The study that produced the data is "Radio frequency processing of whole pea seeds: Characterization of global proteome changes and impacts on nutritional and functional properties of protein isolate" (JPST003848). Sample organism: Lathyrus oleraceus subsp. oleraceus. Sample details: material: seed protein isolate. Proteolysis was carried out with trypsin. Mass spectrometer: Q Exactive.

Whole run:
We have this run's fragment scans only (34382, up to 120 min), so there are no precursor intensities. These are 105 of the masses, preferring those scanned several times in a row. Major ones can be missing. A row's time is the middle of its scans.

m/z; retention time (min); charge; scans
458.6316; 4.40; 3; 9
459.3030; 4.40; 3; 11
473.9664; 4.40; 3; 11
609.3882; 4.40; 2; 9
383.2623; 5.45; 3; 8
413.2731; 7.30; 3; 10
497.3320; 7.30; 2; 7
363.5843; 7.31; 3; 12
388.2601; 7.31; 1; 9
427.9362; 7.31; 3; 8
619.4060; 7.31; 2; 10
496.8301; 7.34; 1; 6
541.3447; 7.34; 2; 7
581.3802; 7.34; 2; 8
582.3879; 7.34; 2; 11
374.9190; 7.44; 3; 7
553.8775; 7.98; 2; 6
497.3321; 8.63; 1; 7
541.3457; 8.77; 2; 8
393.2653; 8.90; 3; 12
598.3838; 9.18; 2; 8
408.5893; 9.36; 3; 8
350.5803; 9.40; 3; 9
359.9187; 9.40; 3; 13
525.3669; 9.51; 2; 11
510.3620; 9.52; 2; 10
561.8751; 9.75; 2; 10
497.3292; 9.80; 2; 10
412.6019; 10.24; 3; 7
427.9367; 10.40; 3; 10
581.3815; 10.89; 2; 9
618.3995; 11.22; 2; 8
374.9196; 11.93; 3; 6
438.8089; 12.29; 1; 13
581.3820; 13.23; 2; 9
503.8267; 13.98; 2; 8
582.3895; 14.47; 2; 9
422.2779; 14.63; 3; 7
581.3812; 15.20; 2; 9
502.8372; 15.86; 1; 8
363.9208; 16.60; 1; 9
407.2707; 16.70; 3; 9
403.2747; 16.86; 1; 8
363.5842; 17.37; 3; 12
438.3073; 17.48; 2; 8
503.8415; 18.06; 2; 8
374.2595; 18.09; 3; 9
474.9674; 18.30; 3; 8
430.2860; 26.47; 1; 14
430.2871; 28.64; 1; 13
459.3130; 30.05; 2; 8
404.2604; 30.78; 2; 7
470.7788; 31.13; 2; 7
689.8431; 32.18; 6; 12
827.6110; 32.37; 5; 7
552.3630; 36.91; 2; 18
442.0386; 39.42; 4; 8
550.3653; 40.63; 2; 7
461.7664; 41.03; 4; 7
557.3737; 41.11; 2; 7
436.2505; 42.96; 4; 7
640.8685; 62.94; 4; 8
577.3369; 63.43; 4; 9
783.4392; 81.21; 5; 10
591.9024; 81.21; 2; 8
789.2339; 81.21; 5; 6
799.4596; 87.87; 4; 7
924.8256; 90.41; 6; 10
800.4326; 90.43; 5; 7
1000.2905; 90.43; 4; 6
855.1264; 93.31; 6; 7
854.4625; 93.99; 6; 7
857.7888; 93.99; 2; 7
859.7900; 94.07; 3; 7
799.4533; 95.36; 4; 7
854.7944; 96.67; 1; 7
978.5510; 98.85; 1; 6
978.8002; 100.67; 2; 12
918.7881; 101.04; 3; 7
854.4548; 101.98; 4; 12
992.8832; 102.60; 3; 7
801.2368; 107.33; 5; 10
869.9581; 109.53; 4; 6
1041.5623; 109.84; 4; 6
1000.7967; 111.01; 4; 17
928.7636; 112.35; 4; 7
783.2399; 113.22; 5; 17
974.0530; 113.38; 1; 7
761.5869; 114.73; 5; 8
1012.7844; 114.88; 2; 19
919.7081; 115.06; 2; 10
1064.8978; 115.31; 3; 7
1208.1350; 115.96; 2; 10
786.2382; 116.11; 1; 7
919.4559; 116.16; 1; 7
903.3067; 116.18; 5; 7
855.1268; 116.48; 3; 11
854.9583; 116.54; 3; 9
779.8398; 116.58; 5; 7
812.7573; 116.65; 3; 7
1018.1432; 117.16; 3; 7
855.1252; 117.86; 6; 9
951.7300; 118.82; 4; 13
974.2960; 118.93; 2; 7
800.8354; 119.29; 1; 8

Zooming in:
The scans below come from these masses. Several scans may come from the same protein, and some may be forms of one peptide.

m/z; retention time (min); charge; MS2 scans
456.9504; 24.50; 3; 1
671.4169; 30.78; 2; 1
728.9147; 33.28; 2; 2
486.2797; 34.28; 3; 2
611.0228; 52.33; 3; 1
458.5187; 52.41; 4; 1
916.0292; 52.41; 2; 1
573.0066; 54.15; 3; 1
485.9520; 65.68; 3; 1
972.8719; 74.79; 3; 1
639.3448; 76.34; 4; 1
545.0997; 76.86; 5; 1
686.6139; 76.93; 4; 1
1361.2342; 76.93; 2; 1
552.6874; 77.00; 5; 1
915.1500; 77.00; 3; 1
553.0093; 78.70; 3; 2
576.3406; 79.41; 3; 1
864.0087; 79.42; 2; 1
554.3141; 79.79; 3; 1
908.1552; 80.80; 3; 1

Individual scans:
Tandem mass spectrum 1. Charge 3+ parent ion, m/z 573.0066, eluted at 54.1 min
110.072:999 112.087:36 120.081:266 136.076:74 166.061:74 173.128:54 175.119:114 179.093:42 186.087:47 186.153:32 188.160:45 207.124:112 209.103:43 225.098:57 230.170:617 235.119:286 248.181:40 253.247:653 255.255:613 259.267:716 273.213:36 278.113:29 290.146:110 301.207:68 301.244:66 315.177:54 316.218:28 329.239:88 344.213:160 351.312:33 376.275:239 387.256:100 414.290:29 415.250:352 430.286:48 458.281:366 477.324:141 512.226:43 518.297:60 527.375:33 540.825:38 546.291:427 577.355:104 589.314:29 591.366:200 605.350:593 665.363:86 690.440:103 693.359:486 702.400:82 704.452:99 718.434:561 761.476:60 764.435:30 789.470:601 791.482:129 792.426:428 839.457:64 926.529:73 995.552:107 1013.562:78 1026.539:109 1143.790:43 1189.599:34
Assignments:
* 376.275 = y1 +K[TMT6plex]
* 477.324 = y2 +T
* 591.366 = y3 +N
* 704.452 = y4 +L
* 791.482 = y5 +S
* 329.239 = b1 +[TMT6plex]-V
* 458.281 = b2 +E
* 605.350 = b3 +F
* 718.434 = b4 +L
* 789.470 = b5 +A
* 926.529 = b6 +H
* 1013.562 = b7 +S
* 344.213 = y4-NH3++
* 995.552 = b7-H2O
* 301.244 = a1
* 430.286 = a2
* 577.355 = a3
* 690.440 = a4
* 761.476 = a5
* 209.103 = int AH
* 225.098 = int HS
* 110.072 = imm H
* 120.081 = imm F
* 230.170 = whole tag
Assignment: [TMT6plex]-VEFLAHSLNTK[TMT6plex]
Confidence: 0.99
Alternative assignments: none close
Protein: Cupin type-1 domain-containing protein (KIW84_063801, A0A9D4W9W0)

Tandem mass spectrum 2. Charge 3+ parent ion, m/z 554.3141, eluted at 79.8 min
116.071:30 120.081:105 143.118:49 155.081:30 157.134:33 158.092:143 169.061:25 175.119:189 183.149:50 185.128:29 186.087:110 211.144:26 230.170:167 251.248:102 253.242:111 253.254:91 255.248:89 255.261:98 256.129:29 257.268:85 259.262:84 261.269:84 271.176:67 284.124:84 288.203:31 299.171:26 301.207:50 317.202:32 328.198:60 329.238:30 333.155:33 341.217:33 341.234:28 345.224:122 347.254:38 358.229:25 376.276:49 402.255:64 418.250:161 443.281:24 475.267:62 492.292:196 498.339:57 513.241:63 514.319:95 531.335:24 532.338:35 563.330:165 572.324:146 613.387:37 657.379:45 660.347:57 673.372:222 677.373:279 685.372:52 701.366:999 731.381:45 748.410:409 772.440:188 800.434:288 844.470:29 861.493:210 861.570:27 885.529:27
Assignments:
* 175.119 = y1 +R
* 288.203 = y2 +L
* 345.224 = y3 +G
* 492.292 = y4 +F
* 563.330 = y5 +A
* 677.373 = y6 +N
* 748.410 = y7 +A
* 861.493 = y8 +L
* 301.207 = b1 +[TMT6plex]-A
* 402.255 = b2 +T
* 572.324 = b4 +P[Oxidation]G
* 701.366 = b5 +E
* 800.434 = b6 +V
* 158.092 = y1-NH3
* 271.176 = y2-NH3
* 328.198 = y3-NH3
* 475.267 = y4-NH3
* 660.347 = y6-NH3
* 731.381 = y7-NH3
* 844.470 = y8-NH3
* 673.372 = a5
* 772.440 = a6
* 157.134 = int LA-CO
* 185.128 = int LA
* 186.087 = int AN
* 299.171 = int LAN
* 333.155 = int NAF
* 120.081 = imm F
* 230.170 = whole tag
Assignment: [TMT6plex]-ATP[Oxidation]GEVLANAFGLR
Confidence: 0.70
Alternative assignments: none close
Protein: Cupin type-1 domain-containing protein (KIW84_063801, A0A9D4W9W0), if the peptide is right

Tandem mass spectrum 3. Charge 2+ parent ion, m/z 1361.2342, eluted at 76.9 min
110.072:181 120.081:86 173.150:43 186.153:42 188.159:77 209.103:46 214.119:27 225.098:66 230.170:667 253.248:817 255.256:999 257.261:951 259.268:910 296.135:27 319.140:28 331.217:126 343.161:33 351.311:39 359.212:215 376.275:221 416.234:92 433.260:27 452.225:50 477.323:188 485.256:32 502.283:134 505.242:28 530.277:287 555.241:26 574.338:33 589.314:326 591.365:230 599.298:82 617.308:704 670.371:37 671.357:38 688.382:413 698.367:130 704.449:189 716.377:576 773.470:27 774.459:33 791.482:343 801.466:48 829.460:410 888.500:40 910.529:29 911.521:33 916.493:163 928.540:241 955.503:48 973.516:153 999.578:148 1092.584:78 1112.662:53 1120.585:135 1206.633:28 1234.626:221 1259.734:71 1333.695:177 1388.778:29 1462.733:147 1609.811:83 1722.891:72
Against scan 1, the neutral mass is about 1004.46 Da heavier. Shared peaks include that scan's y1, y2, y3, y4 and y5. Shifted by that mass: that scan's b1 to 1333.695 (b11 here), b2 to 1462.733 (b12 here), b3 to 1609.811 (b13 here), b4 to 1722.891 (b14 here).
Assignments:
* 376.275 = y1 +K[TMT6plex]
* 477.323 = y2 +T
* 591.365 = y3 +N
* 704.449 = y4 +L
* 791.482 = y5 +S
* 928.540 = y6 +H
* 999.578 = y7 +A
* 1112.662 = y8 +L
* 1259.734 = y9 +F
* 1388.778 = y10 +E
* 359.212 = b1 +[TMT6plex]-E
* 416.234 = b2 +G
* 530.277 = b3 +N
* 617.308 = b4 +S
* 716.377 = b5 +V
* 829.460 = b6 +L
* 916.493 = b7 +S
* 973.516 = b8 +G
* 1120.585 = b9 +F
* 1234.626 = b10 +N
* 1333.695 = b11 +V
* 1462.733 = b12 +E
* 1609.811 = b13 +F
* 1722.891 = b14 +L
* 574.338 = y3-NH3
* 773.470 = y5-H2O
* 774.459 = y5-NH3
* 910.529 = y6-H2O
* 911.521 = y6-NH3
* 599.298 = b4-H2O
* 698.367 = b5-H2O
* 955.503 = b8-H2O
* 331.217 = a1
* 502.283 = a3
* 589.314 = a4
* 688.382 = a5
* 801.466 = a6
* 888.500 = a7
* 1092.584 = a9
* 1206.633 = a10
* 209.103 = int AH
* 214.119 = int NV
* 225.098 = int HS
* 296.135 = int AHS
* 319.140 = int GFN
* 343.161 = int NVE
* 452.225 = int HSLN
* 110.072 = imm H
* 120.081 = imm F
* 230.170 = whole tag
Assignment: [TMT6plex]-EGNSVLSGFNVEFLAHSLNTK[TMT6plex]
Confidence: 0.99
Alternative assignments: none close
Protein: Cupin type-1 domain-containing protein (KIW84_063801, A0A9D4W9W0)

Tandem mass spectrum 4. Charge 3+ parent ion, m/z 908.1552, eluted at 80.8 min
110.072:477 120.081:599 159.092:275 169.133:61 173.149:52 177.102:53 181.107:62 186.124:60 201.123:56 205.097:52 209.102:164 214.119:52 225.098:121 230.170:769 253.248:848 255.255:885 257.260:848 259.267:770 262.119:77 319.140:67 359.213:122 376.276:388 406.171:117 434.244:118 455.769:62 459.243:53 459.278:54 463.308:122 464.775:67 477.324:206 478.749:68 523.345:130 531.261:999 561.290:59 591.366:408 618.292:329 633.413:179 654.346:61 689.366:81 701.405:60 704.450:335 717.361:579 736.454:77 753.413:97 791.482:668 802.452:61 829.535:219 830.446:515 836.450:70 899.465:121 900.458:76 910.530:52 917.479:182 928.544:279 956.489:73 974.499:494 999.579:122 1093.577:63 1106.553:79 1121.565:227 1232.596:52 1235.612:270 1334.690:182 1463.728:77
Compared with scan 3, the neutral mass is about 0.99 Da heavier. The peaks in common include that scan's b1, y1, y2, y3, y4, y5, y6 and y7. Moved by the same mass: that scan's b3 to 531.261, b4 to 618.292, b5 to 717.361, b6 to 830.446, b7 to 917.479.
Assignments:
* 376.276 = y1 +K[TMT6plex]
* 477.324 = y2 +T
* 591.366 = y3 +N
* 704.450 = y4 +L
* 791.482 = y5 +S
* 928.544 = y6 +H
* 464.775 = y6++
* 999.579 = y7 +A
* 359.213 = b1 +[TMT6plex]-E
* 531.261 = b3 +GN[Deamidated]
* 618.292 = b4 +S
* 717.361 = b5 +V
* 830.446 = b6 +L
* 917.479 = b7 +S
* 974.499 = b8 +G
* 1121.565 = b9 +F
* 1235.612 = b10 +N
* 1334.690 = b11 +V
* 1463.728 = b12 +E
* 910.530 = y6-H2O
* 455.769 = y6-H2O++
* 899.465 = b7-H2O
* 900.458 = b7-NH3
* 956.489 = b8-H2O
* 689.366 = a5
* 802.452 = a6
* 1093.577 = a9
* 177.102 = int GF-CO
* 181.107 = int AH-CO
* 186.124 = int NV-CO
* 201.123 = int LS
* 205.097 = int GF
* 209.102 = int AH
* 214.119 = int NV
* 225.098 = int HS
* 262.119 = int FN
* 319.140 = int GFN
* 406.171 = int SGFN
* 110.072 = imm H
* 120.081 = imm F
* 230.170 = whole tag
Assignment: [TMT6plex]-EGN[Deamidated]SVLSGFNVEFLAHSLNTK[TMT6plex]
Confidence: 0.98
Alternative assignments: none close
Protein: Cupin type-1 domain-containing protein (KIW84_063801, A0A9D4W9W0)

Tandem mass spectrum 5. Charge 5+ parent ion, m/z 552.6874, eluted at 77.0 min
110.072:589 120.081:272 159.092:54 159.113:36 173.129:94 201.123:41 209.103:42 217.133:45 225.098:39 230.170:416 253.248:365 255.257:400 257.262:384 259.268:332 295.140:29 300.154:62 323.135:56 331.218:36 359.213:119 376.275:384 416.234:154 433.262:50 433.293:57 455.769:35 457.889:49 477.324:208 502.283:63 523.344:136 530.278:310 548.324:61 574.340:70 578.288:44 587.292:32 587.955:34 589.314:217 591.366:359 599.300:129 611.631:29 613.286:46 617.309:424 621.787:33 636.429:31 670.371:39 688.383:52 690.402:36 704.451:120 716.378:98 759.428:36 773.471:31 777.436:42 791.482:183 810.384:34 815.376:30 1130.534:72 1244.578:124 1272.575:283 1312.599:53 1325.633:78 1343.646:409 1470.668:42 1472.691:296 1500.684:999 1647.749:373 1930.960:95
Compared with scan 3, this peptide measures about 37.95 Da heavier. The peaks in common include that scan's b3, b4, b5, y1, y2, y3, y4 and y5. Shifted by that mass: scan 3's b12 to 1500.684, b13 to 1647.749.
Assignments:
* 376.275 = y1 +K[TMT6plex]
* 477.324 = y2 +T
* 591.366 = y3 +N
* 704.451 = y4 +L
* 791.482 = y5 +S
* 1930.960 = y15
* 359.213 = b1 +[TMT6plex]-E
* 416.234 = b2 +G
* 530.278 = b3 +N
* 617.309 = b4 +S
* 716.378 = b5 +V
* 1500.684 = b12
* 1647.749 = b13 +F
* 574.340 = y3-NH3
* 773.471 = y5-H2O
* 455.769 = y6-H2O++
* 548.324 = y8-NH3++
* 599.300 = b4-H2O
* 331.218 = a1
* 502.283 = a3
* 589.314 = a4
* 688.383 = a5
* 1472.691 = a12
* 173.129 = int LS-CO
* 201.123 = int LS
* 209.103 = int AH
* 225.098 = int HS
* 110.072 = imm H
* 120.081 = imm F
* 230.170 = whole tag
Assignment: [TMT6plex]-EGNSVLSGFNVEFLAHSLNTK[TMT6plex] + a calcium ion in place of two protons (+37.947 Da) (site open)
Confidence: 0.90
Alternative assignments: none close
Protein: Cupin type-1 domain-containing protein (KIW84_063801, A0A9D4W9W0)

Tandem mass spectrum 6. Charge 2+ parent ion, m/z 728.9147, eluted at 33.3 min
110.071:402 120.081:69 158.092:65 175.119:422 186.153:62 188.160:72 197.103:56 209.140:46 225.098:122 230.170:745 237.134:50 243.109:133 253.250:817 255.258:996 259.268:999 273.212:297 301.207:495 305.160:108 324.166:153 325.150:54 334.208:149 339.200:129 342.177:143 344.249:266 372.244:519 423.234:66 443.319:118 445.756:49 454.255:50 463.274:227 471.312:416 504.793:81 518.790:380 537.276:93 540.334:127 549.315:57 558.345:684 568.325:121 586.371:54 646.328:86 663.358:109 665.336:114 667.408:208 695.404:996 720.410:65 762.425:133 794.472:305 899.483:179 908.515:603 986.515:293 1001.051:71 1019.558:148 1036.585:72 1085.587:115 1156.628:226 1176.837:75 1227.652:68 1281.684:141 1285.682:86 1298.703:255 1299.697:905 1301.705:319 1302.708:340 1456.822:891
Assignments:
* 175.119 = y1 +R
* 549.315 = y4 +QVF
* 663.358 = y5 +N
* 762.425 = y6 +V
* 899.483 = y7 +H
* 986.515 = y8 +S
* 1085.587 = y9 +V
* 1156.628 = y10 +A
* 301.207 = b1 +[TMT6plex]-A
* 372.244 = b2 +A
* 471.312 = b3 +V
* 558.345 = b4 +S
* 695.404 = b5 +H
* 794.472 = b6 +V
* 908.515 = b7 +N
* 518.790 = b8++ +Q
* 568.325 = b9++ +V
* 158.092 = y1-NH3
* 305.160 = y2-NH3
* 646.328 = y5-NH3
* 540.334 = b4-H2O
* 339.200 = b5-H2O++
* 445.756 = b7-H2O++
* 273.212 = a1
* 344.249 = a2
* 443.319 = a3
* 667.408 = a5
* 1456.822 = p
* 197.103 = int SH-CO
* 209.140 = int HV-CO
* 225.098 = int SH
* 237.134 = int HV
* 243.109 = int NQ
* 324.166 = int VSH
* 342.177 = int VNQ
* 423.234 = int VSHV
* 110.071 = imm H
* 120.081 = imm F
* 230.170 = whole tag
Assignment: [TMT6plex]-AAVSHVNQVFR
Confidence: 0.99
Alternative assignments: none close
Protein: Cupin type-1 domain-containing protein (KIW84_063801, A0A9D4W9W0)

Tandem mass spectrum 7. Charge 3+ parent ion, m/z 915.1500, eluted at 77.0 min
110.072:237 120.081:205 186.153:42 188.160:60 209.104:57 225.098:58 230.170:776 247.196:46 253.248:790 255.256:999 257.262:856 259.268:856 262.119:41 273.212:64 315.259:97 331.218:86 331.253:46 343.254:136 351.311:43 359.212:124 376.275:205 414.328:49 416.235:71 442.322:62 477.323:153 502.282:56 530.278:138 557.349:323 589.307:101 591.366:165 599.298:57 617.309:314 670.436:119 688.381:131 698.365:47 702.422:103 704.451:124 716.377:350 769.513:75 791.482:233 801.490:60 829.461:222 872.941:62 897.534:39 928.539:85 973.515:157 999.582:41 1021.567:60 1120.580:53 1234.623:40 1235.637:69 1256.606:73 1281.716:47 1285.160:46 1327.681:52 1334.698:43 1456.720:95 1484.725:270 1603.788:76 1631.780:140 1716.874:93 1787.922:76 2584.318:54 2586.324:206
Compared with scan 3, this peptide measures about 21.97 Da heavier. Shared peaks include scan 3's b10, y1, y2, y3, y4, y5, y6 and y7. Moved by the same mass: that scan's b12 to 1484.725, b13 to 1631.780.
Assignments:
* 376.275 = y1 +K[TMT6plex]
* 477.323 = y2 +T
* 591.366 = y3 +N
* 704.451 = y4 +L
* 791.482 = y5 +S
* 928.539 = y6 +H
* 999.582 = y7 +A
* 359.212 = b1 +[TMT6plex]-E
* 416.235 = b2 +G
* 530.278 = b3 +N
* 617.309 = b4 +S
* 716.377 = b5 +V
* 829.461 = b6 +L
* 973.515 = b8 +SG
* 1120.580 = b9 +F
* 1234.623 = b10 +N
* 1484.725 = b12 +VE[Cation:Na]
* 1631.780 = b13 +F
* 599.298 = b4-H2O
* 698.365 = b5-H2O
* 331.218 = a1
* 502.282 = a3
* 688.381 = a5
* 1456.720 = a12
* 1603.788 = a13
* 110.072 = imm H
* 120.081 = imm F
* 230.170 = whole tag
Assignment: [TMT6plex]-EGNSVLSGFNVEFLAHSLNTK[TMT6plex] + a sodium ion in place of a proton (+21.982 Da) (site open)
Confidence: 0.90
Alternative assignments: none close
Protein: Cupin type-1 domain-containing protein (KIW84_063801, A0A9D4W9W0)

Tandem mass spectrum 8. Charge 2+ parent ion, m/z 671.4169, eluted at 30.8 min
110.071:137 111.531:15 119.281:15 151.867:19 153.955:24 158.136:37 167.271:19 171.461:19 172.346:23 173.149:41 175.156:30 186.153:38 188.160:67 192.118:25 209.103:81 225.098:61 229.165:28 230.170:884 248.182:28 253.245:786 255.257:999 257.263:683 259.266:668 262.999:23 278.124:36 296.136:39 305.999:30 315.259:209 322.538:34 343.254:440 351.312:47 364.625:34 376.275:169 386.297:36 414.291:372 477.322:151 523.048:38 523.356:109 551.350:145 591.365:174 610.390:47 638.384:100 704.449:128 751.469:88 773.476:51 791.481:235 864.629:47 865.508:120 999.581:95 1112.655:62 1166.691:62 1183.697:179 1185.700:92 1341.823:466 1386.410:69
Compared with scan 1, this peptide measures about 375.18 Da lighter. Shared peaks include that scan's y1, y2, y3, y4 and y5. Shifted by that mass: that scan's b4 to 343.254 (b1 here), b5 to 414.291 (b2 here), b6 to 551.350 (b3 here), b7 to 638.384 (b4 here).
Assignments:
* 376.275 = y1 +K[TMT6plex]
* 477.322 = y2 +T
* 591.365 = y3 +N
* 704.449 = y4 +L
* 791.481 = y5 +S
* 999.581 = y7 +AH
* 343.254 = b1 +[TMT6plex]-L
* 414.291 = b2 +A
* 551.350 = b3 +H
* 638.384 = b4 +S
* 751.469 = b5 +L
* 865.508 = b6 +N
* 773.476 = y5-H2O
* 315.259 = a1
* 386.297 = a2
* 523.356 = a3
* 610.390 = a4
* 1341.823 = p
* 278.124 = int AHS-H2O
* 296.136 = int AHS
* 110.071 = imm H
* 230.170 = whole tag
Assignment: [TMT6plex]-LAHSLNTK[TMT6plex]
Confidence: 0.99
Alternative assignments: none close
Protein: Cupin type-1 domain-containing protein (KIW84_063801, A0A9D4W9W0)

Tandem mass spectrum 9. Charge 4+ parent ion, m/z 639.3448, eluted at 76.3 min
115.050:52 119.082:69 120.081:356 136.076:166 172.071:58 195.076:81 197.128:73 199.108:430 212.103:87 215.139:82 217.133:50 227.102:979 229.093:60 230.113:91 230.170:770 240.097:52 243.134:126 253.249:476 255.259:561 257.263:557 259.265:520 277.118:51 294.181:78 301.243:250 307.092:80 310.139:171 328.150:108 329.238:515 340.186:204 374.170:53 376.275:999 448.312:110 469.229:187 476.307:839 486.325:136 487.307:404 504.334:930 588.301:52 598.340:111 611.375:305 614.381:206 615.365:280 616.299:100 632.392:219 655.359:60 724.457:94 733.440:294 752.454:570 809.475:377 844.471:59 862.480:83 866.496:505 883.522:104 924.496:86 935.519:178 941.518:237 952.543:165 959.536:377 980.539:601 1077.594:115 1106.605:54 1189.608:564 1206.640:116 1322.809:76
Assignments:
* 376.275 = y1 +K[TMT6plex]
* 504.334 = y2 +Q
* 632.392 = y3 +Q
* 733.440 = y4 +T
* 862.480 = y5 +E
* 959.536 = y6 +P
* 1106.605 = y7 +F
* 329.238 = b1 +[TMT6plex]-V
* 476.307 = b2 +F
* 752.454 = b4 +YL
* 809.475 = b5 +G
* 866.496 = b6 +G
* 980.539 = b7 +N
* 1077.594 = b8 +P
* 1206.640 = b9 +E
* 486.325 = y2-H2O
* 487.307 = y2-NH3
* 614.381 = y3-H2O
* 615.365 = y3-NH3
* 844.471 = y5-H2O
* 941.518 = y6-H2O
* 1189.608 = b9-NH3
* 301.243 = a1
* 448.312 = a2
* 611.375 = a3
* 724.457 = a4
* 952.543 = a7
* 115.050 = int GG
* 172.071 = int GN
* 199.108 = int PE-CO
* 212.103 = int NP
* 215.139 = int EI-CO
* 227.102 = int PE
* 229.093 = int GGN
* 230.113 = int TQ
* 243.134 = int EI
* 277.118 = int EF
* 310.139 = int PET-H2O
* 328.150 = int PET
* 340.186 = int PEI
* 374.170 = int EFP
* 469.229 = int PEIE
* 616.299 = int PEIEF
* 120.081 = imm F
* 136.076 = imm Y
* 230.170 = whole tag
Assignment: [TMT6plex]-VFYLGGNPEIEFPETQQK[TMT6plex]
Confidence: 0.99
Alternative assignments: none close
Protein: Cupin type-1 domain-containing protein (KIW84_063801, A0A9D4W9W0)

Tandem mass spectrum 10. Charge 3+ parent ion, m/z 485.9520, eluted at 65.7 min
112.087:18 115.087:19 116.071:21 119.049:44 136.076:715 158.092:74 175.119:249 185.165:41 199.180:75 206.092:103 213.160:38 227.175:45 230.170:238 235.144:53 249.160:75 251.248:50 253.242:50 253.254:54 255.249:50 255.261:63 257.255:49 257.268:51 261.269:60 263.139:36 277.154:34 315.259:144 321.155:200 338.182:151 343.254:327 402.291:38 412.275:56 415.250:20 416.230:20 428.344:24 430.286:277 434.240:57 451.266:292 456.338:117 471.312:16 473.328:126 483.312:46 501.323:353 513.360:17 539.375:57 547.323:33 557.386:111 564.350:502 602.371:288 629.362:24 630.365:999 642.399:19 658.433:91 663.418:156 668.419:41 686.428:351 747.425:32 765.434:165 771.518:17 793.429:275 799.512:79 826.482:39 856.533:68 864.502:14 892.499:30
Assignments:
* 175.119 = y1 +R
* 338.182 = y2 +Y
* 451.266 = y3 +L
* 564.350 = y4 +L
* 663.418 = y5 +V
* 826.482 = y6 +Y
* 343.254 = b1 +[TMT6plex]-L
* 430.286 = b2 +S
* 501.323 = b3 +A
* 630.365 = b4 +E
* 793.429 = b5 +Y
* 892.499 = b6 +V
* 158.092 = y1-NH3
* 321.155 = y2-NH3
* 434.240 = y3-NH3
* 547.323 = y4-NH3
* 412.275 = b2-H2O
* 483.312 = b3-H2O
* 315.259 = a1
* 402.291 = a2
* 473.328 = a3
* 602.371 = a4
* 765.434 = a5
* 864.502 = a6
* 185.165 = int VL-CO
* 199.180 = int LL-CO
* 213.160 = int VL
* 227.175 = int LL
* 235.144 = int YV-CO
* 249.160 = int LY-CO
* 263.139 = int YV
* 277.154 = int LY
* 112.087 = imm R-NH3
* 136.076 = imm Y
* 230.170 = whole tag
Assignment: [TMT6plex]-LSAEYVLLYR
Confidence: 0.99
Alternative assignments: none close
Protein: Cupin type-1 domain-containing protein (KIW84_063801, A0A9D4W9W0)

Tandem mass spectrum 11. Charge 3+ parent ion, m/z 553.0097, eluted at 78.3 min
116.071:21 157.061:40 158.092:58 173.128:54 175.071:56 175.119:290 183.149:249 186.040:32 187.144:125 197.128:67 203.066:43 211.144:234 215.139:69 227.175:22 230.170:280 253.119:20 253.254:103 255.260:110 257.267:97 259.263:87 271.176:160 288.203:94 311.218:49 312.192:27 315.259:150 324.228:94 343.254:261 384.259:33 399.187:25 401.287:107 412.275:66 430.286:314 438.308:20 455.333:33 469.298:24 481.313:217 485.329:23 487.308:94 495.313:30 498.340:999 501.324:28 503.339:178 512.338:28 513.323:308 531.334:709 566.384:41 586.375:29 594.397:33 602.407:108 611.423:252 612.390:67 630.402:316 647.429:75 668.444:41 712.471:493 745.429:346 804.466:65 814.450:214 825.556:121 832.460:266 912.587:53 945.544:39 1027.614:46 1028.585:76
Assignments:
* 175.119 = y1 +R
* 288.203 = y2 +L
* 401.287 = y3 +I
* 498.340 = y4 +P
* 611.423 = y5 +L
* 712.471 = y6 +T
* 825.556 = y7 +L
* 912.587 = y8 +S
* 1027.614 = y9 +N[Deamidated]
* 343.254 = b1 +[TMT6plex]-I
* 430.286 = b2 +S
* 531.334 = b3 +T
* 630.402 = b4 +V
* 745.429 = b5 +N[Deamidated]
* 832.460 = b6 +S
* 945.544 = b7 +L
* 158.092 = y1-NH3
* 271.176 = y2-NH3
* 384.259 = y3-NH3
* 481.313 = y4-NH3
* 594.397 = y5-NH3
* 412.275 = b2-H2O
* 513.323 = b3-H2O
* 612.390 = b4-H2O
* 814.450 = b6-H2O
* 1028.585 = b8-H2O
* 315.259 = a1
* 503.339 = a3
* 602.407 = a4
* 804.466 = a6
* 175.071 = int N[Deamidated]S-CO
* 183.149 = int LP-CO
* 187.144 = int LT-CO
* 197.128 = int LT-H2O
* 203.066 = int N[Deamidated]S
* 211.144 = int LP
* 215.139 = int LT
* 227.175 = int IL
* 312.192 = int TLP
* 324.228 = int LPI
* 230.170 = whole tag
Assignment: [TMT6plex]-ISTVN[Deamidated]SLTLPILR
Confidence: 0.99
Alternative assignments: none close
Protein: Cupin type-1 domain-containing protein (KIW84_063801, A0A9D4W9W0)

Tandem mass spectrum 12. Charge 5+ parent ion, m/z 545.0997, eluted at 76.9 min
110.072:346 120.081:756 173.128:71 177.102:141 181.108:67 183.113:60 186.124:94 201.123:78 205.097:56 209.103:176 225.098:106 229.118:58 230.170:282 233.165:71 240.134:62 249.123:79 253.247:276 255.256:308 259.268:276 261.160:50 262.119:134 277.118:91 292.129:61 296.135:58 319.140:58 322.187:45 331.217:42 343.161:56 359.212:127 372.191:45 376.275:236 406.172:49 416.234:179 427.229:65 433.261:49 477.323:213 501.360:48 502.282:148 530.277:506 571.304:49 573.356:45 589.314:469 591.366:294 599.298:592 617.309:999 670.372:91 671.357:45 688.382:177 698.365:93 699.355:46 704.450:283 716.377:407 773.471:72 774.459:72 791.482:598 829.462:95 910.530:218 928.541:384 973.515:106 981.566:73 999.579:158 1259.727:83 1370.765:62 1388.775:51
Same neutral mass as scan 3, at another charge and at about the same time. The peaks in common include that scan's y2, y3, y4, y5, y6, y7, y9 and y10.
Assignments:
* 376.275 = y1 +K[TMT6plex]
* 477.323 = y2 +T
* 591.366 = y3 +N
* 704.450 = y4 +L
* 791.482 = y5 +S
* 928.541 = y6 +H
* 999.579 = y7 +A
* 1259.727 = y9 +FL
* 1388.775 = y10 +E
* 359.212 = b1 +[TMT6plex]-E
* 416.234 = b2 +G
* 530.277 = b3 +N
* 617.309 = b4 +S
* 716.377 = b5 +V
* 829.462 = b6 +L
* 973.515 = b8 +SG
* 573.356 = y3-H2O
* 773.471 = y5-H2O
* 774.459 = y5-NH3
* 910.530 = y6-H2O
* 981.566 = y7-H2O
* 1370.765 = y10-H2O
* 599.298 = b4-H2O
* 698.365 = b5-H2O
* 699.355 = b5-NH3
* 331.217 = a1
* 502.282 = a3
* 589.314 = a4
* 688.382 = a5
* 173.128 = int LS-CO
* 177.102 = int GF-CO
* 181.108 = int AH-CO
* 183.113 = int LS-H2O
* 201.123 = int LS
* 205.097 = int GF
* 209.103 = int AH
* 225.098 = int HS
* 229.118 = int VE
* 233.165 = int FL-CO
* 249.123 = int EF-CO
* 261.160 = int FL
* 262.119 = int FN
* 277.118 = int EF
* 292.129 = int SGF
* 296.135 = int AHS
* 319.140 = int GFN
* 322.187 = int LAH
* 343.161 = int NVE
* 406.172 = int SGFN
* 110.072 = imm H
* 120.081 = imm F
* 230.170 = whole tag
Assignment: [TMT6plex]-EGNSVLSGFNVEFLAHSLNTK[TMT6plex]
Confidence: 0.99
Alternative assignments: none close
Protein: Cupin type-1 domain-containing protein (KIW84_063801, A0A9D4W9W0)

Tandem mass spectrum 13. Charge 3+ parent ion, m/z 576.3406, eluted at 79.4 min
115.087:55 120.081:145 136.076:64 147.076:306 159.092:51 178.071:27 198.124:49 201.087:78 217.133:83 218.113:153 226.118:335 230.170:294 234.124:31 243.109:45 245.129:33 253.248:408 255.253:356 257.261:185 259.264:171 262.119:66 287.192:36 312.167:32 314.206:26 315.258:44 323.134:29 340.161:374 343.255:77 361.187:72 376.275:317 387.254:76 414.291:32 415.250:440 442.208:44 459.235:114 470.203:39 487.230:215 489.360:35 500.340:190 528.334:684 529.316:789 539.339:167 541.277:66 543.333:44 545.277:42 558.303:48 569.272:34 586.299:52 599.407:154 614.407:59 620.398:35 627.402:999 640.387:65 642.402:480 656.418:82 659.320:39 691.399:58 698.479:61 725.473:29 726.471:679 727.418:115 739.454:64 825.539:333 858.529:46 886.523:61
Assignments:
* 147.076 = y1 +Q
* 218.113 = y2 +A
* 287.192 = b1 +[TMT6plex]-G
* 415.250 = b2 +Q
* 528.334 = b3 +L
* 627.402 = b4 +V
* 726.471 = b5 +V
* 825.539 = b6 +V
* 201.087 = y2-NH3
* 387.254 = a2
* 500.340 = a3
* 599.407 = a4
* 698.479 = a5
* 340.161 = int PQN
* 361.187 = int NFV
* 487.230 = int PQNF
* 586.299 = int PQNFV
* 120.081 = imm F
* 230.170 = whole tag
Assignment: [TMT6plex]-GQLVVVPQNFVVAQ
Confidence: 0.99
Alternative assignments: none close
Protein: Cupin type-1 domain-containing protein (KIW84_063801, A0A9D4W9W0)

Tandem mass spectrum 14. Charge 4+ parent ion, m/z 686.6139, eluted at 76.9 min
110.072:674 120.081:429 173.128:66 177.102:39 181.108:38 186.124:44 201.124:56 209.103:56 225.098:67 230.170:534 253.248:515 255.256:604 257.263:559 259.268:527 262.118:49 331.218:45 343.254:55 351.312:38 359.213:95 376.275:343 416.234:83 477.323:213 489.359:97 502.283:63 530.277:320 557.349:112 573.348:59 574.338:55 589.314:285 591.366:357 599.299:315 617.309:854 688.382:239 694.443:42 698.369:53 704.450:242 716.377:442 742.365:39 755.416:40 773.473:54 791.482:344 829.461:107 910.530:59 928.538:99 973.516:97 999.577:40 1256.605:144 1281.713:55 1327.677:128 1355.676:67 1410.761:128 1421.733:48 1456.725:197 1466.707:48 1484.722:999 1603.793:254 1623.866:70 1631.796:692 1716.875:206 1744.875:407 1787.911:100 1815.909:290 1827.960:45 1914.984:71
The same neutral mass as scan 7, in a different charge state and at about the same time. Recurring here: scan 7's b13, y1, y2, y3, y4, y5, y6 and y7.
Assignments:
* 376.275 = y1 +K[TMT6plex]
* 477.323 = y2 +T
* 591.366 = y3 +N
* 704.450 = y4 +L
* 791.482 = y5 +S
* 928.538 = y6 +H
* 999.577 = y7 +A
* 1410.761 = y10 +E[Cation:Na]FL
* 755.416 = y11++ +V
* 1623.866 = y12 +N
* 1827.960 = y14 +GF
* 1914.984 = y15 +S
* 359.213 = b1 +[TMT6plex]-E
* 416.234 = b2 +G
* 530.277 = b3 +N
* 617.309 = b4 +S
* 716.377 = b5 +V
* 829.461 = b6 +L
* 973.516 = b8 +SG
* 1484.722 = b12
* 1631.796 = b13 +F
* 1744.875 = b14 +L
* 1815.909 = b15 +A
* 574.338 = y3-NH3
* 773.473 = y5-H2O
* 910.530 = y6-H2O
* 599.299 = b4-H2O
* 698.369 = b5-H2O
* 1466.707 = b12-H2O
* 331.218 = a1
* 502.283 = a3
* 589.314 = a4
* 688.382 = a5
* 1456.725 = a12
* 1603.793 = a13
* 1716.875 = a14
* 1787.911 = a15
* 173.128 = int LS-CO
* 181.108 = int AH-CO
* 201.124 = int LS
* 209.103 = int AH
* 225.098 = int HS
* 262.118 = int FN
* 110.072 = imm H
* 120.081 = imm F
* 230.170 = whole tag
Assignment: [TMT6plex]-EGNSVLSGFNVEFLAHSLNTK[TMT6plex] and a sodium ion in place of a proton (+21.982 Da), position not fixed by the fragments
Confidence: 0.90
Alternative assignments: none close
Protein: Cupin type-1 domain-containing protein (KIW84_063801, A0A9D4W9W0)

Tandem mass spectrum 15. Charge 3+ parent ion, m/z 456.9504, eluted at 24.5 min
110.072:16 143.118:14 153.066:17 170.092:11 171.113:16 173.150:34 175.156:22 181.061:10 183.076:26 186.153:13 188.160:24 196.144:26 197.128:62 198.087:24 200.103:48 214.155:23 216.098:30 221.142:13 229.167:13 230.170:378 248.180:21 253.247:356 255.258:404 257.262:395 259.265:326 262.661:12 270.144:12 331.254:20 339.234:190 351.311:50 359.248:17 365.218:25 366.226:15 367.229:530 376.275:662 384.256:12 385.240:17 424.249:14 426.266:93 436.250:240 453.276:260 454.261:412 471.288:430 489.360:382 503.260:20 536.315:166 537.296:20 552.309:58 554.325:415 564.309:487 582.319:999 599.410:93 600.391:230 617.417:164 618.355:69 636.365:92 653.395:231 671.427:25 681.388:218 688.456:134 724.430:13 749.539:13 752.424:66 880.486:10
Assignments:
* 376.275 = y1 +K[TMT6plex]
* 489.360 = y2 +I
* 617.417 = y3 +Q
* 688.456 = y4 +A
* 367.229 = b1 +[TMT6plex]-H
* 454.261 = b2 +S
* 582.319 = b3 +Q
* 681.388 = b4 +V
* 752.424 = b5 +A
* 880.486 = b6 +Q
* 359.248 = y1-NH3
* 599.410 = y3-H2O
* 600.391 = y3-NH3
* 671.427 = y4-NH3
* 436.250 = b2-H2O
* 564.309 = b3-H2O
* 339.234 = a1
* 426.266 = a2
* 554.325 = a3
* 653.395 = a4
* 724.430 = a5
* 143.118 = int VA-CO
* 171.113 = int VA
* 198.087 = int SQ-H2O
* 200.103 = int AQ
* 216.098 = int SQ
* 110.072 = imm H
* 230.170 = whole tag
Assignment: [TMT6plex]-HSQVAQIK[TMT6plex]
Confidence: 0.99
Alternative assignments: none close
Protein: Cupin type-1 domain-containing protein (KIW84_063801, A0A9D4W9W0)

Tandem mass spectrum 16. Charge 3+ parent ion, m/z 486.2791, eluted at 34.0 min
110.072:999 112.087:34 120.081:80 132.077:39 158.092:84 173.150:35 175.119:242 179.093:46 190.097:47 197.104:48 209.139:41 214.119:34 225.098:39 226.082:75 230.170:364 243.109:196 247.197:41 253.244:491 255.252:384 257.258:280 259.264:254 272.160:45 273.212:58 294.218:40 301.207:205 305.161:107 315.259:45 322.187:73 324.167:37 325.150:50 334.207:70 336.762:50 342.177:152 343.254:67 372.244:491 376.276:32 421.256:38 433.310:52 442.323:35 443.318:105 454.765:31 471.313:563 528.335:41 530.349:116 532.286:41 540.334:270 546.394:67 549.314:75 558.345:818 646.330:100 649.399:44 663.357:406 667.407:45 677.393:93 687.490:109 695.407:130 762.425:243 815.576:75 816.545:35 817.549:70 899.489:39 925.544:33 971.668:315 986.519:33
Same neutral mass as scan 6, in a different charge state. The peaks in common include that scan's b4, b5, y1, y4, y5, y6, y7 and y8.
Assignments:
* 175.119 = y1 +R
* 322.187 = y2 +F
* 421.256 = y3 +V
* 549.314 = y4 +Q
* 663.357 = y5 +N
* 762.425 = y6 +V
* 899.489 = y7 +H
* 986.519 = y8 +S
* 301.207 = b1 +[TMT6plex]-A
* 372.244 = b2 +A
* 471.313 = b3 +V
* 558.345 = b4 +S
* 695.407 = b5 +H
* 454.765 = b7++ +VN
* 158.092 = y1-NH3
* 305.161 = y2-NH3
* 532.286 = y4-NH3
* 646.330 = y5-NH3
* 540.334 = b4-H2O
* 677.393 = b5-H2O
* 273.212 = a1
* 443.318 = a3
* 530.349 = a4
* 667.407 = a5
* 197.104 = int SH-CO
* 214.119 = int VN
* 225.098 = int SH
* 243.109 = int NQ
* 324.167 = int VSH
* 342.177 = int VNQ
* 110.072 = imm H
* 112.087 = imm R-NH3
* 120.081 = imm F
* 230.170 = whole tag
Assignment: [TMT6plex]-AAVSHVNQVFR
Confidence: 0.99
Alternative assignments: none close
Protein: Cupin type-1 domain-containing protein (KIW84_063801, A0A9D4W9W0)

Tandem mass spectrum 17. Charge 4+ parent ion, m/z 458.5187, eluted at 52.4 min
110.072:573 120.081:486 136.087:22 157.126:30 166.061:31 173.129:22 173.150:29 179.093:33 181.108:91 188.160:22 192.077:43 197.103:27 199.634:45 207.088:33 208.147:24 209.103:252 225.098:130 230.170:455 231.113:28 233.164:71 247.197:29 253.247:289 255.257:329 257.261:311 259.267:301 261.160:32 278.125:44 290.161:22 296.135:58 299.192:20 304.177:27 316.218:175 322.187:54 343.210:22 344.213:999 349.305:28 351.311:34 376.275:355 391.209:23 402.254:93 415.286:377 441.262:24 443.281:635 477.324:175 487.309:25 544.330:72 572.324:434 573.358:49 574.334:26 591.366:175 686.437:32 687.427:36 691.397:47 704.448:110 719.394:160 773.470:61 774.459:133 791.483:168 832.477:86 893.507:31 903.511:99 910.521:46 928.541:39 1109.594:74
Compared with scan 1, this peptide measures about 114.05 Da heavier. Recurring here: that scan's y1, y2, y3, y4 and y5. Moved by the same mass: that scan's b1 to 443.281 (b2 here), b2 to 572.324 (b3 here), b3 to 719.394 (b4 here), b4 to 832.477 (b5 here), b5 to 903.511 (b6 here).
Assignments:
* 376.275 = y1 +K[TMT6plex]
* 477.324 = y2 +T
* 591.366 = y3 +N
* 704.448 = y4 +L
* 791.483 = y5 +S
* 928.541 = y6 +H
* 344.213 = b1 +[TMT6plex]-N
* 443.281 = b2 +V
* 572.324 = b3 +E
* 719.394 = b4 +F
* 832.477 = b5 +L
* 903.511 = b6 +A
* 573.358 = y3-H2O
* 574.334 = y3-NH3
* 686.437 = y4-H2O
* 687.427 = y4-NH3
* 773.470 = y5-H2O
* 774.459 = y5-NH3
* 1109.594 = b8-H2O
* 316.218 = a1
* 415.286 = a2
* 544.330 = a3
* 691.397 = a4
* 181.108 = int AH-CO
* 197.103 = int HS-CO
* 207.088 = int HS-H2O
* 209.103 = int AH
* 225.098 = int HS
* 233.164 = int FL-CO
* 261.160 = int FL
* 278.125 = int AHS-H2O
* 296.135 = int AHS
* 322.187 = int LAH
* 110.072 = imm H
* 120.081 = imm F
* 230.170 = whole tag
Assignment: [TMT6plex]-NVEFLAHSLNTK[TMT6plex]
Confidence: 0.99
Alternative assignments: none close
Protein: Cupin type-1 domain-containing protein (KIW84_063801, A0A9D4W9W0)

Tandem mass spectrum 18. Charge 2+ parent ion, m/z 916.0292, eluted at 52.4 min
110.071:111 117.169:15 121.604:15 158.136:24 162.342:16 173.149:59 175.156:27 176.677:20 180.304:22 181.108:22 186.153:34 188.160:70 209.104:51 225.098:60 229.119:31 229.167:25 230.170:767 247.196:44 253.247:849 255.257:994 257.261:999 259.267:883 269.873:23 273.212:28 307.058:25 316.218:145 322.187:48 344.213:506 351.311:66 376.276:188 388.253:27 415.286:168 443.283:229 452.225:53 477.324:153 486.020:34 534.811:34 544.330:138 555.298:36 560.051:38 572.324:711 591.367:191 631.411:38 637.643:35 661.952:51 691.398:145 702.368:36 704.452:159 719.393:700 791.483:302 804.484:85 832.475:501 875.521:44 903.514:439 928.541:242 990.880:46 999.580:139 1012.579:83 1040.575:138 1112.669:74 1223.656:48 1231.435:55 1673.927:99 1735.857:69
The same neutral mass as scan 17, at another charge and at about the same time. Recurring here: scan 17's b5, b6, y1, y2, y3, y4, y5 and y6.
Assignments:
* 376.276 = y1 +K[TMT6plex]
* 477.324 = y2 +T
* 591.367 = y3 +N
* 704.452 = y4 +L
* 791.483 = y5 +S
* 928.541 = y6 +H
* 999.580 = y7 +A
* 1112.669 = y8 +L
* 344.213 = b1 +[TMT6plex]-N
* 443.283 = b2 +V
* 572.324 = b3 +E
* 719.393 = b4 +F
* 832.475 = b5 +L
* 903.514 = b6 +A
* 1040.575 = b7 +H
* 555.298 = b3-NH3
* 702.368 = b4-NH3
* 1223.656 = b9-NH3
* 316.218 = a1
* 415.286 = a2
* 544.330 = a3
* 691.398 = a4
* 804.484 = a5
* 875.521 = a6
* 1012.579 = a7
* 181.108 = int AH-CO
* 209.104 = int AH
* 225.098 = int HS
* 229.119 = int VE
* 322.187 = int LAH
* 452.225 = int HSLN
* 110.071 = imm H
* 230.170 = whole tag
Assignment: [TMT6plex]-NVEFLAHSLNTK[TMT6plex]
Confidence: 0.99
Alternative assignments: none close
Protein: Cupin type-1 domain-containing protein (KIW84_063801, A0A9D4W9W0)

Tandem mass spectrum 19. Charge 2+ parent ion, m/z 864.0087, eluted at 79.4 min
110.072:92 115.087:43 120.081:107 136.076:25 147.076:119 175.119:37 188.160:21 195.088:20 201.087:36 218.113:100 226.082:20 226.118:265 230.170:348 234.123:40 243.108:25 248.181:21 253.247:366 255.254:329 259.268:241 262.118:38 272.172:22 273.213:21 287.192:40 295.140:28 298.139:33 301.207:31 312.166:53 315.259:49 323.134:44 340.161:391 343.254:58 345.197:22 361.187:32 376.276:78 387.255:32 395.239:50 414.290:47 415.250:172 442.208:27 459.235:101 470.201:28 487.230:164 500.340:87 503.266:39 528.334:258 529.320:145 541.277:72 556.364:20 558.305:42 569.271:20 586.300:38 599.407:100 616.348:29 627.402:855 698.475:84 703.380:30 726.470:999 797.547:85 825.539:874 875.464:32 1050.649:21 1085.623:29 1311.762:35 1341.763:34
Same neutral mass as scan 13, in a different charge state and at about the same time. Recurring here: scan 13's b1, b2, b3, b4, b5, b6, y1 and y2.
Assignments:
* 147.076 = y1 +Q
* 218.113 = y2 +A
* 287.192 = b1 +[TMT6plex]-G
* 415.250 = b2 +Q
* 528.334 = b3 +L
* 627.402 = b4 +V
* 726.470 = b5 +V
* 825.539 = b6 +V
* 1050.649 = b8 +PQ
* 1311.762 = b10 +NF
* 201.087 = y2-NH3
* 387.255 = a2
* 500.340 = a3
* 599.407 = a4
* 698.475 = a5
* 797.547 = a6
* 226.118 = int PQ
* 234.123 = int NF-CO
* 243.108 = int QN
* 262.118 = int NF
* 340.161 = int PQN
* 361.187 = int NFV
* 487.230 = int PQNF
* 586.300 = int PQNFV
* 120.081 = imm F
* 230.170 = whole tag
Assignment: [TMT6plex]-GQLVVVPQNFVVAQ
Confidence: 0.99
Alternative assignments: none close
Protein: Cupin type-1 domain-containing protein (KIW84_063801, A0A9D4W9W0)

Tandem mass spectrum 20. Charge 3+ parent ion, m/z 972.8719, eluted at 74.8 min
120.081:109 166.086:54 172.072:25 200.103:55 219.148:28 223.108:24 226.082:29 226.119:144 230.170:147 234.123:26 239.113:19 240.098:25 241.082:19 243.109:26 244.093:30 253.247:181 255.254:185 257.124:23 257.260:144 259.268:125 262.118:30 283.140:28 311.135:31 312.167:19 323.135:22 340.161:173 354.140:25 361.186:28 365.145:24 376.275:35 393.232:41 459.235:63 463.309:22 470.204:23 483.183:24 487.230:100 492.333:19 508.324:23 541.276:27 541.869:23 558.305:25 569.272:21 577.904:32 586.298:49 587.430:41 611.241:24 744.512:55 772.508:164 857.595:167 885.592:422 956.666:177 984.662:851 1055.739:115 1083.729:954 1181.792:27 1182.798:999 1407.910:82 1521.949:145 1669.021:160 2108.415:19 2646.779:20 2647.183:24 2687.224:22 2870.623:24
Assignments:
* 166.086 = y1 +F
* 223.108 = y2 +G
* 587.430 = b1 +[TMT6plex]-K[TMT6plex]
* 772.508 = b3 +GQ
* 885.592 = b4 +L
* 984.662 = b5 +V
* 1083.729 = b6 +V
* 1182.798 = b7 +V
* 1407.910 = b9 +PQ
* 1521.949 = b10 +N
* 1669.021 = b11 +F
* 744.512 = a3
* 857.595 = a4
* 956.666 = a5
* 1055.739 = a6
* 172.072 = int GN
* 200.103 = int AQ
* 226.082 = int NE-H2O
* 226.119 = int PQ
* 234.123 = int NF-CO
* 243.109 = int QN
* 244.093 = int NE
* 257.124 = int QQ
* 262.118 = int NF
* 340.161 = int PQN
* 361.186 = int NFV
* 487.230 = int PQNF
* 586.298 = int PQNFV
* 120.081 = imm F
* 230.170 = whole tag
Assignment: [TMT6plex]-K[TMT6plex]GQLVVVPQNFVVAQQAGNEEGF
Confidence: 0.99
Alternative assignments: none close
Protein: Cupin type-1 domain-containing protein (KIW84_063801, A0A9D4W9W0)

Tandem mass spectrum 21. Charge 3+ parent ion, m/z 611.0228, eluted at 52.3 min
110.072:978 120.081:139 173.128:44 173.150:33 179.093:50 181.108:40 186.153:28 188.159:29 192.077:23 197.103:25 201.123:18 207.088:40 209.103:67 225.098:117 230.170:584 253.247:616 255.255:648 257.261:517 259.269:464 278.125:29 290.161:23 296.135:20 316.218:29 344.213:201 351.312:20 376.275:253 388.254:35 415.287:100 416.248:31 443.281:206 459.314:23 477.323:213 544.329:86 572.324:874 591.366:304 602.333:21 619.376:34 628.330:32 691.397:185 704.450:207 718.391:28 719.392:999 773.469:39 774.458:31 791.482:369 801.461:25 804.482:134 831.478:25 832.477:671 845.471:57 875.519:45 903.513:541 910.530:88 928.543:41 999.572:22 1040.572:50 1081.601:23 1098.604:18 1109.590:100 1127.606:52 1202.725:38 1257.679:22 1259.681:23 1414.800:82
Same neutral mass as scan 17, at another charge and at about the same time. Shared peaks include that scan's b5, b6, y1, y2, y3, y4, y5 and y6.
Assignments:
* 376.275 = y1 +K[TMT6plex]
* 477.323 = y2 +T
* 591.366 = y3 +N
* 704.450 = y4 +L
* 791.482 = y5 +S
* 928.543 = y6 +H
* 999.572 = y7 +A
* 344.213 = b1 +[TMT6plex]-N
* 443.281 = b2 +V
* 572.324 = b3 +E
* 719.392 = b4 +F
* 832.477 = b5 +L
* 903.513 = b6 +A
* 1040.572 = b7 +H
* 1127.606 = b8 +S
* 459.314 = y2-H2O
* 773.469 = y5-H2O
* 774.458 = y5-NH3
* 910.530 = y6-H2O
* 1109.590 = b8-H2O
* 316.218 = a1
* 415.287 = a2
* 544.329 = a3
* 691.397 = a4
* 804.482 = a5
* 875.519 = a6
* 173.128 = int SL-CO
* 181.108 = int AH-CO
* 197.103 = int HS-CO
* 201.123 = int SL
* 207.088 = int HS-H2O
* 209.103 = int AH
* 225.098 = int HS
* 278.125 = int AHS-H2O
* 296.135 = int AHS
* 110.072 = imm H
* 120.081 = imm F
* 230.170 = whole tag
Assignment: [TMT6plex]-NVEFLAHSLNTK[TMT6plex]
Confidence: 0.99
Alternative assignments: none close
Protein: Cupin type-1 domain-containing protein (KIW84_063801, A0A9D4W9W0)

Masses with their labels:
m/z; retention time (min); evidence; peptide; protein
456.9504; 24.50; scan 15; [TMT6plex]-HSQVAQIK[TMT6plex]; Cupin type-1 domain-containing protein (A0A9D4W9W0)
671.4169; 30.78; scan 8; [TMT6plex]-LAHSLNTK[TMT6plex]; Cupin type-1 domain-containing protein (A0A9D4W9W0)
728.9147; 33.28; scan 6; [TMT6plex]-AAVSHVNQVFR; Cupin type-1 domain-containing protein (A0A9D4W9W0)
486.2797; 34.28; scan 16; [TMT6plex]-AAVSHVNQVFR; Cupin type-1 domain-containing protein (A0A9D4W9W0)
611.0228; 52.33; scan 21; [TMT6plex]-NVEFLAHSLNTK[TMT6plex]; Cupin type-1 domain-containing protein (A0A9D4W9W0)
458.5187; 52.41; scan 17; [TMT6plex]-NVEFLAHSLNTK[TMT6plex]; Cupin type-1 domain-containing protein (A0A9D4W9W0)
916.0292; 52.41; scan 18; [TMT6plex]-NVEFLAHSLNTK[TMT6plex]; Cupin type-1 domain-containing protein (A0A9D4W9W0)
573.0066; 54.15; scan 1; [TMT6plex]-VEFLAHSLNTK[TMT6plex]; Cupin type-1 domain-containing protein (A0A9D4W9W0)
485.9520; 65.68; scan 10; [TMT6plex]-LSAEYVLLYR; Cupin type-1 domain-containing protein (A0A9D4W9W0)
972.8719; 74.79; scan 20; [TMT6plex]-K[TMT6plex]GQLVVVPQNFVVAQQAGNEEGF; Cupin type-1 domain-containing protein (A0A9D4W9W0)
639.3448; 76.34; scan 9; [TMT6plex]-VFYLGGNPEIEFPETQQK[TMT6plex]; Cupin type-1 domain-containing protein (A0A9D4W9W0)
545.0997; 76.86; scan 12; [TMT6plex]-EGNSVLSGFNVEFLAHSLNTK[TMT6plex]; Cupin type-1 domain-containing protein (A0A9D4W9W0)
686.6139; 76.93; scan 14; [TMT6plex]-EGNSVLSGFNVEFLAHSLNTK[TMT6plex] plus a sodium ion in place of a proton (+21.982 Da), site not determined; Cupin type-1 domain-containing protein (A0A9D4W9W0)
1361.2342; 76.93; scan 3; [TMT6plex]-EGNSVLSGFNVEFLAHSLNTK[TMT6plex]; Cupin type-1 domain-containing protein (A0A9D4W9W0)
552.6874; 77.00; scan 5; [TMT6plex]-EGNSVLSGFNVEFLAHSLNTK[TMT6plex] with a calcium ion in place of two protons (+37.947 Da); the site is not settled; Cupin type-1 domain-containing protein (A0A9D4W9W0)
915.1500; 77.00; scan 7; [TMT6plex]-EGNSVLSGFNVEFLAHSLNTK[TMT6plex] plus a sodium ion in place of a proton (+21.982 Da), site not determined; Cupin type-1 domain-containing protein (A0A9D4W9W0)
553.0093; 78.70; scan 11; [TMT6plex]-ISTVN[Deamidated]SLTLPILR; Cupin type-1 domain-containing protein (A0A9D4W9W0)
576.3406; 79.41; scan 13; [TMT6plex]-GQLVVVPQNFVVAQ; Cupin type-1 domain-containing protein (A0A9D4W9W0)
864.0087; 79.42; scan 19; [TMT6plex]-GQLVVVPQNFVVAQ; Cupin type-1 domain-containing protein (A0A9D4W9W0)
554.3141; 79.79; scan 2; [TMT6plex]-ATP[Oxidation]GEVLANAFGLR (uncertain); Cupin type-1 domain-containing protein (A0A9D4W9W0), if the peptide is right
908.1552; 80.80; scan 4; [TMT6plex]-EGN[Deamidated]SVLSGFNVEFLAHSLNTK[TMT6plex]; Cupin type-1 domain-containing protein (A0A9D4W9W0)

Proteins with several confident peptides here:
- Scans 1, 3, 4, 5, 6, 7, 8, 9, 10, 11, 12, 13, 14, 15, 16, 17, 18, 19, 20 and 21: 11 peptides of Cupin type-1 domain-containing protein (KIW84_063801, A0A9D4W9W0). These scans cover residues 181-198, 228-248, 420-432, 436-445, 487-509, 520-530 and 545-552 of its 566 residues. Scan 2 may belong here too.